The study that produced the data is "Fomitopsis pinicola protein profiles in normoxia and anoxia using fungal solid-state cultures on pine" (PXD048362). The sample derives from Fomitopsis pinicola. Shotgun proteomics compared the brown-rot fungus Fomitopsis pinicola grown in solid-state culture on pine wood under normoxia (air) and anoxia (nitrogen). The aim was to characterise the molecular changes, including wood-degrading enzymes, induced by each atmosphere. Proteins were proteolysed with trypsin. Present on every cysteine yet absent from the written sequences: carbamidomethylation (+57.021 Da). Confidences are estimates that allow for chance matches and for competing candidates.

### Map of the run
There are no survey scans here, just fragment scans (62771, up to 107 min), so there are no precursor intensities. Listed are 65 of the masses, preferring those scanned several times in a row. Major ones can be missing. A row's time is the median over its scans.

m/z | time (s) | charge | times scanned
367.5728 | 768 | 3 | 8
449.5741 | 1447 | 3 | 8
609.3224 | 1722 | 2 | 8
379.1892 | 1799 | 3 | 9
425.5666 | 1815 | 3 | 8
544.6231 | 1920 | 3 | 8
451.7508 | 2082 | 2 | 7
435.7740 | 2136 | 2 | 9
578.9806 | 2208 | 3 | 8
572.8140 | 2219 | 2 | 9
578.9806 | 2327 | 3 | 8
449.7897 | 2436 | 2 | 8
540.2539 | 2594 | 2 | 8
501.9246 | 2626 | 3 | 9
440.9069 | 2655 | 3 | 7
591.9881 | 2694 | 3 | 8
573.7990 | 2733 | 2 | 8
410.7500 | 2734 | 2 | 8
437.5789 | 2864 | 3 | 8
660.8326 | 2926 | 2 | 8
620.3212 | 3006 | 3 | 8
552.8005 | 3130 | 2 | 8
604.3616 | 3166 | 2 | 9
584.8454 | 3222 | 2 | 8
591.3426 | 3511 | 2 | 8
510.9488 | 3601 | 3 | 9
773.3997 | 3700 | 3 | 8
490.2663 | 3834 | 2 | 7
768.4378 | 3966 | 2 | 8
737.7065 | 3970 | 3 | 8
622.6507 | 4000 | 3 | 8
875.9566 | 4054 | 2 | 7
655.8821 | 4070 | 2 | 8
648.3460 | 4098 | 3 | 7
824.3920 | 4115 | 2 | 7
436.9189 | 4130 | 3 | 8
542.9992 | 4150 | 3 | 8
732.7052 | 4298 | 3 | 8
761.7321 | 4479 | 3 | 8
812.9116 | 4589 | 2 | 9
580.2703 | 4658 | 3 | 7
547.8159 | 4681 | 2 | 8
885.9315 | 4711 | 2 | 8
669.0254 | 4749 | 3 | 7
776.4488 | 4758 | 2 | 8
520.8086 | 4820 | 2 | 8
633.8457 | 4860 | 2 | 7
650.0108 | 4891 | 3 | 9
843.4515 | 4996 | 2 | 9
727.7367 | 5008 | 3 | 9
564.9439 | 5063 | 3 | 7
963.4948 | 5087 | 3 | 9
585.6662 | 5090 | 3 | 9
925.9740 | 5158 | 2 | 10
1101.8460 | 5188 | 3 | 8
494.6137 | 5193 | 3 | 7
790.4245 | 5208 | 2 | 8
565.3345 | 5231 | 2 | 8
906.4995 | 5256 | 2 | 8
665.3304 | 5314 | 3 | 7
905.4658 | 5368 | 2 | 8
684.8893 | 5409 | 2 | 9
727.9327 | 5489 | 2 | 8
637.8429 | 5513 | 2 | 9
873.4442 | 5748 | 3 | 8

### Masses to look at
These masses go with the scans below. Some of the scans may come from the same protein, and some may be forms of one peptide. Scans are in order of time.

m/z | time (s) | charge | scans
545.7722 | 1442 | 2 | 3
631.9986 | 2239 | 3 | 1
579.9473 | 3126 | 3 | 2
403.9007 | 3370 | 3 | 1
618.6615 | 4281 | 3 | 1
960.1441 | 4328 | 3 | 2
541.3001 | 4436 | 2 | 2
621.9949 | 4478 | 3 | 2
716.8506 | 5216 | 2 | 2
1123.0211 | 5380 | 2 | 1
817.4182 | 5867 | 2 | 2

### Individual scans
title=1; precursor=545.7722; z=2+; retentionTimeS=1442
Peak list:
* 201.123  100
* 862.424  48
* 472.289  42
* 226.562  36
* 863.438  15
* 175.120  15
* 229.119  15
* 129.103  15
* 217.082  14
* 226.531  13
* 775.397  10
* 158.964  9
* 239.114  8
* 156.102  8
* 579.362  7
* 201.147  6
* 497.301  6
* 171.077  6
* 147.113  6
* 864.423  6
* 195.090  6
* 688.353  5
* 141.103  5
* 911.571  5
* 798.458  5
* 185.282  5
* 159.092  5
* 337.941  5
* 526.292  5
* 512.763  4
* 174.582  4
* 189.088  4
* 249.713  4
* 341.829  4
Proposed peptide: DISSTDPTVR - high, 90%
Protein: Fe2OG dioxygenase domain-containing protein (FOMPIDRAFT_1170056, S8DS29, Fomitopsis schrenkii)
Labelled peaks: 175.12 is y1+, 472.29 is y4+, 775.40 is y7+, 862.42 is y8+, 229.12 is b2+, 201.12 is a2+, 171.08 is internal-ST-H2O, 189.09 is internal-ST, 217.08 is internal-TD

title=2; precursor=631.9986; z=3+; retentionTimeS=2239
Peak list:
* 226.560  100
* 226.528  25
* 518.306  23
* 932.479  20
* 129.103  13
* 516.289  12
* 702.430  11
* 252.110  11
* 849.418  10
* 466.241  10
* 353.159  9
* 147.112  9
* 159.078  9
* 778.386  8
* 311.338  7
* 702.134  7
Proposed peptide: NHTIPQSAIDDAIASGKR - high, 90%
Protein: Fe2OG dioxygenase domain-containing protein (FOMPIDRAFT_1170056, S8DS29, Fomitopsis schrenkii)
Labelled peaks: 518.31 is y5+, 702.43 is y7+, 932.48 is y9+, 252.11 is b2+, 353.16 is b3+, 466.24 is b4+, 778.39 is b7+, 849.42 is b8+

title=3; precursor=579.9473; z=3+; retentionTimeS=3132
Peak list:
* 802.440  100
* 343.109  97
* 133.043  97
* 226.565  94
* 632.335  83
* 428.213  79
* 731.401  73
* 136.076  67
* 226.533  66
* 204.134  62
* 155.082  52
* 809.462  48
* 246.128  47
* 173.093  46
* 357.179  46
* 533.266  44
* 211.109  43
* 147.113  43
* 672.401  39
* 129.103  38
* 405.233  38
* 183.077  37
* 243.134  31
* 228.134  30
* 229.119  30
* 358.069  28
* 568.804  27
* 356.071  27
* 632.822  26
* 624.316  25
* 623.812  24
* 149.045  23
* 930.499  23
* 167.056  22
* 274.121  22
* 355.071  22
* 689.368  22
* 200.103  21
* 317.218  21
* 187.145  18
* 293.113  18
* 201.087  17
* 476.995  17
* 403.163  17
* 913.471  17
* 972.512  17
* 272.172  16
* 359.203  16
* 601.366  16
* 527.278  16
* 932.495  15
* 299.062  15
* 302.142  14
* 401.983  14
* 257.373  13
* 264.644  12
Proposed peptide: EACLEYYHAAVNLGK - very high, 99%
Protein: Fe2OG dioxygenase domain-containing protein (FOMPIDRAFT_1170056, S8DS29, Fomitopsis schrenkii)
Labelled peaks: 147.11 is y1+, 204.13 is y2+, 317.22 is y3+, 601.37 is y6+, 672.40 is y7+, 809.46 is y8+, 405.23 is y8++, 972.51 is y9+, 632.82 is y11++, 689.37 is y12++, 201.09 is b2+, 129.10 is y1-H2O+, 623.81 is y11-H2O++, 624.32 is y11-NH3++, 183.08 is b2-H2O+, 343.11 is b3-H2O+, 173.09 is a2+, 403.16 is internal-CLE, 133.04 is imm. C(cam), 136.08 is imm. Y

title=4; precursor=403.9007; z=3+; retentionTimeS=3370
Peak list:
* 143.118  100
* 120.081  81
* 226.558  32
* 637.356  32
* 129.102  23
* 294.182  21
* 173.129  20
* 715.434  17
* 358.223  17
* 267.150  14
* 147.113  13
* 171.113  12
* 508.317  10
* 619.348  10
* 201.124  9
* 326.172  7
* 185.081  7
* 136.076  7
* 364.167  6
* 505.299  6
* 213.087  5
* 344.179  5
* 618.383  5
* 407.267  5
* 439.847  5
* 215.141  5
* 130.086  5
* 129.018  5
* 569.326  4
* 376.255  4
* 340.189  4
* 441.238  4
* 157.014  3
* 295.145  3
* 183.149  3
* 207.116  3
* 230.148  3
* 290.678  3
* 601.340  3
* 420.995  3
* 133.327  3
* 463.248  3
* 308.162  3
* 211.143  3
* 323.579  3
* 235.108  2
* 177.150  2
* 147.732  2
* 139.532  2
Proposed peptide: FFSLPLETKK - very high, 99%
Protein: Fe2OG dioxygenase domain-containing protein (FOMPIDRAFT_1170056, S8DS29, Fomitopsis schrenkii)
Labelled peaks: 147.11 is y1+, 376.26 is y3+, 505.30 is y4+, 618.38 is y5+, 715.43 is y6+, 358.22 is y6++, 295.15 is b2+, 129.10 is y1-H2O+, 130.09 is y1-NH3+, 364.17 is b3-H2O+, 267.15 is a2+, 340.19 is internal-PLE, 441.24 is internal-PLET, 569.33 is internal-PLETK, 120.08 is imm. F

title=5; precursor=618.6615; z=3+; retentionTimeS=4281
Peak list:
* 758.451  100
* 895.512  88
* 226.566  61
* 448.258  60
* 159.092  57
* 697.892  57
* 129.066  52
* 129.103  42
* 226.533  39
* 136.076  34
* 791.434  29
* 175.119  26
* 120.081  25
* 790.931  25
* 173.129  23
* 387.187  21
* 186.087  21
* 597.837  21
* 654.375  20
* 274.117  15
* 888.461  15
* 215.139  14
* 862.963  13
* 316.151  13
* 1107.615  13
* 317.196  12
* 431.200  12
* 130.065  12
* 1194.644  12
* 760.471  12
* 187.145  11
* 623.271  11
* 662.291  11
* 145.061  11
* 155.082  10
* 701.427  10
Proposed peptide: no peptide assigned
Some peaks fit a peptide that may have been co-isolated: GAGSWSIDALHGGTLLAAR, charge 3, m/z 618.33; its peaks: 129.07 is b2+, 175.12 is y1+, 186.09 is b3+, 317.20 is y3+, 701.43 is y7+, 758.45 is y8+, 895.51 is y9+

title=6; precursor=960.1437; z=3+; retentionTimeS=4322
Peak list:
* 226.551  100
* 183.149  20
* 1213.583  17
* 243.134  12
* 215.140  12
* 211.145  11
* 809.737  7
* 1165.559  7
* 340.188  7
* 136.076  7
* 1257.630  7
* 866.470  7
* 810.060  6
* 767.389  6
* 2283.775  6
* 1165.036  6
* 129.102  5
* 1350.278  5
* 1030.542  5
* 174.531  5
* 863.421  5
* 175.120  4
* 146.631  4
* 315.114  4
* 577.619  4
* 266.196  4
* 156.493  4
Proposed peptide: LEPLPGCVTEDNPAKYEVVTAGEYVK - high, 90%
Protein: Fe2OG dioxygenase domain-containing protein (FOMPIDRAFT_1170056, S8DS29, Fomitopsis schrenkii)
Labelled peaks: 866.47 is y8+, 1257.63 is y11+, 1165.04 is y21++, 1213.58 is y22++, 243.13 is b2+, 340.19 is b3+, 767.39 is b7+, 129.10 is y1-H2O+, 215.14 is a2+, 315.11 is internal-PGC, 136.08 is imm. Y

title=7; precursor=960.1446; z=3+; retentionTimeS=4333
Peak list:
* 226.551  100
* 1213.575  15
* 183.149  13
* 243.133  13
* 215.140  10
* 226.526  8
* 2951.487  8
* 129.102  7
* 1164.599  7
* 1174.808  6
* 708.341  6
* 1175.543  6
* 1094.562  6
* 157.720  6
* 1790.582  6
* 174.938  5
Proposed peptide: LEPLPGCVTEDNPAKYEVVTAGEYVK - low, 60%
Protein: Fe2OG dioxygenase domain-containing protein (FOMPIDRAFT_1170056, S8DS29, Fomitopsis schrenkii), if the peptide is right
Labelled peaks: 1094.56 is y10+, 1213.58 is y22++, 243.13 is b2+, 129.10 is y1-H2O+, 215.14 is a2+

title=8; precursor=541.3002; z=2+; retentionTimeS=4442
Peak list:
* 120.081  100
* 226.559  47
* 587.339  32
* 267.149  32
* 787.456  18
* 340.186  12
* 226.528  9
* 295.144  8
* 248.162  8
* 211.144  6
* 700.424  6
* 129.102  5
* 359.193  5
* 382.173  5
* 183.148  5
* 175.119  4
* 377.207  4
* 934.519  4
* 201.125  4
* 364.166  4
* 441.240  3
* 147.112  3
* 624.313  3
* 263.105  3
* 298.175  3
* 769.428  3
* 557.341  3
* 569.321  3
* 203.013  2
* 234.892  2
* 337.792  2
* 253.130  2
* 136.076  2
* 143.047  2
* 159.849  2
Relative to scan 4, this peptide measures about 128.09 Da lighter. Recurring here: that scan's b2+ and y1+. Shifted by that mass: scan 4's y3+ to 248.16 (y2+ here), y4+ to 377.21 (y3+ here), y6+ to 587.34 (y5+ here).
Proposed peptide: FFSLPLETK - very high, 99%
Protein: Fe2OG dioxygenase domain-containing protein (FOMPIDRAFT_1170056, S8DS29, Fomitopsis schrenkii)
Labelled peaks: 147.11 is y1+, 248.16 is y2+, 377.21 is y3+, 587.34 is y5+, 700.42 is y6+, 787.46 is y7+, 934.52 is y8+, 295.14 is b2+, 382.17 is b3+, 129.10 is y1-H2O+, 359.19 is y3-H2O+, 569.32 is y5-H2O+, 364.17 is b3-H2O+, 267.15 is a2+, 183.15 is internal-LP-CO, 201.13 is internal-SL, 211.14 is internal-LP, 298.18 is internal-SLP, 340.19 is internal-PLE, 120.08 is imm. F

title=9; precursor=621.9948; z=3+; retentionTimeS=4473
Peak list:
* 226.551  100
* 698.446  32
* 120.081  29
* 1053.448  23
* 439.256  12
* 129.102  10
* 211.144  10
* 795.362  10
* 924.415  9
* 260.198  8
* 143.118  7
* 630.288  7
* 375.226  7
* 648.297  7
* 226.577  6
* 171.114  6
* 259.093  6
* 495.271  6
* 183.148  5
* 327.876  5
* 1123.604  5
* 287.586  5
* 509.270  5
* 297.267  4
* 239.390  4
Proposed peptide: TRSDSTFEEIPIIDLK - high, 90%
Protein: Fe2OG dioxygenase domain-containing protein (FOMPIDRAFT_1170056, S8DS29, Fomitopsis schrenkii)
Labelled peaks: 260.20 is y2+, 375.23 is y3+, 698.45 is y6+, 648.30 is b6+, 795.36 is b7+, 924.42 is b8+, 1053.45 is b9+, 129.10 is y1-H2O+, 630.29 is b6-H2O+, 183.15 is internal-IP-CO, 211.14 is internal-IP, 259.09 is internal-EE, 439.26 is internal-PIID, 120.08 is imm. F

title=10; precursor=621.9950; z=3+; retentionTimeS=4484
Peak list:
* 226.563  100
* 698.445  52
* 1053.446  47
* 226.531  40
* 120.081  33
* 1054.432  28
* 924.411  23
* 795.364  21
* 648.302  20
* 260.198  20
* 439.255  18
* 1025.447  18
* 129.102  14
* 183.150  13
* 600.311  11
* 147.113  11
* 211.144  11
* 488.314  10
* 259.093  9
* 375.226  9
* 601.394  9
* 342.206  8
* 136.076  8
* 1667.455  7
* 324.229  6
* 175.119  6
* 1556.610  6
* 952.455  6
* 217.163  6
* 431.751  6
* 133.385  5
Same precursor as scan 9 and at about the same time. Shared peaks include scan 9's b6+, b7+, b8+, b9+, y2+, y3+ and y6+.
Proposed peptide: TRSDSTFEEIPIIDLK - very high, 99%
Protein: Fe2OG dioxygenase domain-containing protein (FOMPIDRAFT_1170056, S8DS29, Fomitopsis schrenkii)
Labelled peaks: 147.11 is y1+, 260.20 is y2+, 375.23 is y3+, 488.31 is y4+, 601.39 is y5+, 698.45 is y6+, 648.30 is b6+, 795.36 is b7+, 924.41 is b8+, 1053.45 is b9+, 129.10 is y1-H2O+, 183.15 is internal-IP-CO, 211.14 is internal-IP, 259.09 is internal-EE, 324.23 is internal-IPI, 342.21 is internal-IID, 439.26 is internal-PIID, 120.08 is imm. F

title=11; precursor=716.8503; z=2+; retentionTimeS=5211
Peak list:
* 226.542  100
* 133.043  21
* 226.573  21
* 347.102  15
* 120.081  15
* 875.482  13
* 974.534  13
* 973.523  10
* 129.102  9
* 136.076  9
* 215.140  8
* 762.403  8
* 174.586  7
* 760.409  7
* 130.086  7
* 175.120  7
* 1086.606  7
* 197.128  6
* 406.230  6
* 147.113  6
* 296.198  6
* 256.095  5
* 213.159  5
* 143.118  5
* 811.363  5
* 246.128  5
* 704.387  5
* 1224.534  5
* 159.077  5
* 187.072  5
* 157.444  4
Proposed peptide: DACINVGFFYVK - high, 90%
Protein: Fe2OG dioxygenase domain-containing protein (FOMPIDRAFT_1170056, S8DS29, Fomitopsis schrenkii)
Labelled peaks: 147.11 is y1+, 760.41 is y6+, 973.52 is y8+, 1086.61 is y9+, 187.07 is b2+, 347.10 is b3+, 129.10 is y1-H2O+, 130.09 is y1-NH3+, 159.08 is a2+, 120.08 is imm. F, 133.04 is imm. C(cam), 136.08 is imm. Y

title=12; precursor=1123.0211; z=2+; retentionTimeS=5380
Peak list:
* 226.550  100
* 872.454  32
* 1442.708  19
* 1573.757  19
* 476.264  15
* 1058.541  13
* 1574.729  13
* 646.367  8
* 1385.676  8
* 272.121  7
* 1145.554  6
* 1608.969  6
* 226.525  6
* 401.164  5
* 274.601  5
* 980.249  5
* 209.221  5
Proposed peptide: AAEEDGVMGGGNVWPEGLPGFR - high, 90%
Protein: Fe2OG dioxygenase domain-containing protein (FOMPIDRAFT_1170056, S8DS29, Fomitopsis schrenkii)
Labelled peaks: 476.26 is y4+, 646.37 is y6+, 872.45 is y8+, 1058.54 is y9+, 1385.68 is y13+, 1442.71 is y14+, 1573.76 is y15+, 272.12 is b3+, 401.16 is b4+

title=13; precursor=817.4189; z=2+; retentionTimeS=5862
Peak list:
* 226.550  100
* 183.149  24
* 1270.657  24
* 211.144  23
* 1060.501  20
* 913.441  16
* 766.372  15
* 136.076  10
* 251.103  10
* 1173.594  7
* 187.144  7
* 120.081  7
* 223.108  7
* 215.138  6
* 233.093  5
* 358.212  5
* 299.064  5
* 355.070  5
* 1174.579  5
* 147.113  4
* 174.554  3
Proposed peptide: YSIPLFFGSDFNVK - very high, 99%
Protein: Fe2OG dioxygenase domain-containing protein (FOMPIDRAFT_1170056, S8DS29, Fomitopsis schrenkii)
Labelled peaks: 147.11 is y1+, 766.37 is y7+, 913.44 is y8+, 1060.50 is y9+, 1173.59 is y10+, 1270.66 is y11+, 251.10 is b2+, 233.09 is b2-H2O+, 223.11 is a2+, 183.15 is internal-IP-CO, 211.14 is internal-IP, 358.21 is internal-PLF, 120.08 is imm. F, 136.08 is imm. Y

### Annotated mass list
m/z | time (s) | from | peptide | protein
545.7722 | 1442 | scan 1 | DISSTDPTVR | Fe2OG dioxygenase domain-containing protein (S8DS29)
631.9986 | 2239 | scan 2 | NHTIPQSAIDDAIASGKR | Fe2OG dioxygenase domain-containing protein (S8DS29)
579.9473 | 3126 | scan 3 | EACLEYYHAAVNLGK | Fe2OG dioxygenase domain-containing protein (S8DS29)
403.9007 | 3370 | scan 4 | FFSLPLETKK | Fe2OG dioxygenase domain-containing protein (S8DS29)
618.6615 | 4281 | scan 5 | unlabelled | -
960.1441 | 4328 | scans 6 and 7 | LEPLPGCVTEDNPAKYEVVTAGEYVK | Fe2OG dioxygenase domain-containing protein (S8DS29)
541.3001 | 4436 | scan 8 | FFSLPLETK | Fe2OG dioxygenase domain-containing protein (S8DS29)
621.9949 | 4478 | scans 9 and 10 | TRSDSTFEEIPIIDLK | Fe2OG dioxygenase domain-containing protein (S8DS29)
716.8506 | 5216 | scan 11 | DACINVGFFYVK | Fe2OG dioxygenase domain-containing protein (S8DS29)
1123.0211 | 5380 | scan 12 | AAEEDGVMGGGNVWPEGLPGFR | Fe2OG dioxygenase domain-containing protein (S8DS29)
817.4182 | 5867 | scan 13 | YSIPLFFGSDFNVK | Fe2OG dioxygenase domain-containing protein (S8DS29)

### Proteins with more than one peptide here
- Scans 1, 2, 3, 4, 6, 8, 9, 10, 11, 12 and 13: 10 peptides of Fe2OG dioxygenase domain-containing protein (FOMPIDRAFT_1170056, S8DS29, Fomitopsis schrenkii). These scans cover residues 12-37, 46-85, 131-167 and 285-324 of its 334 residues. Scan 7 may belong here too.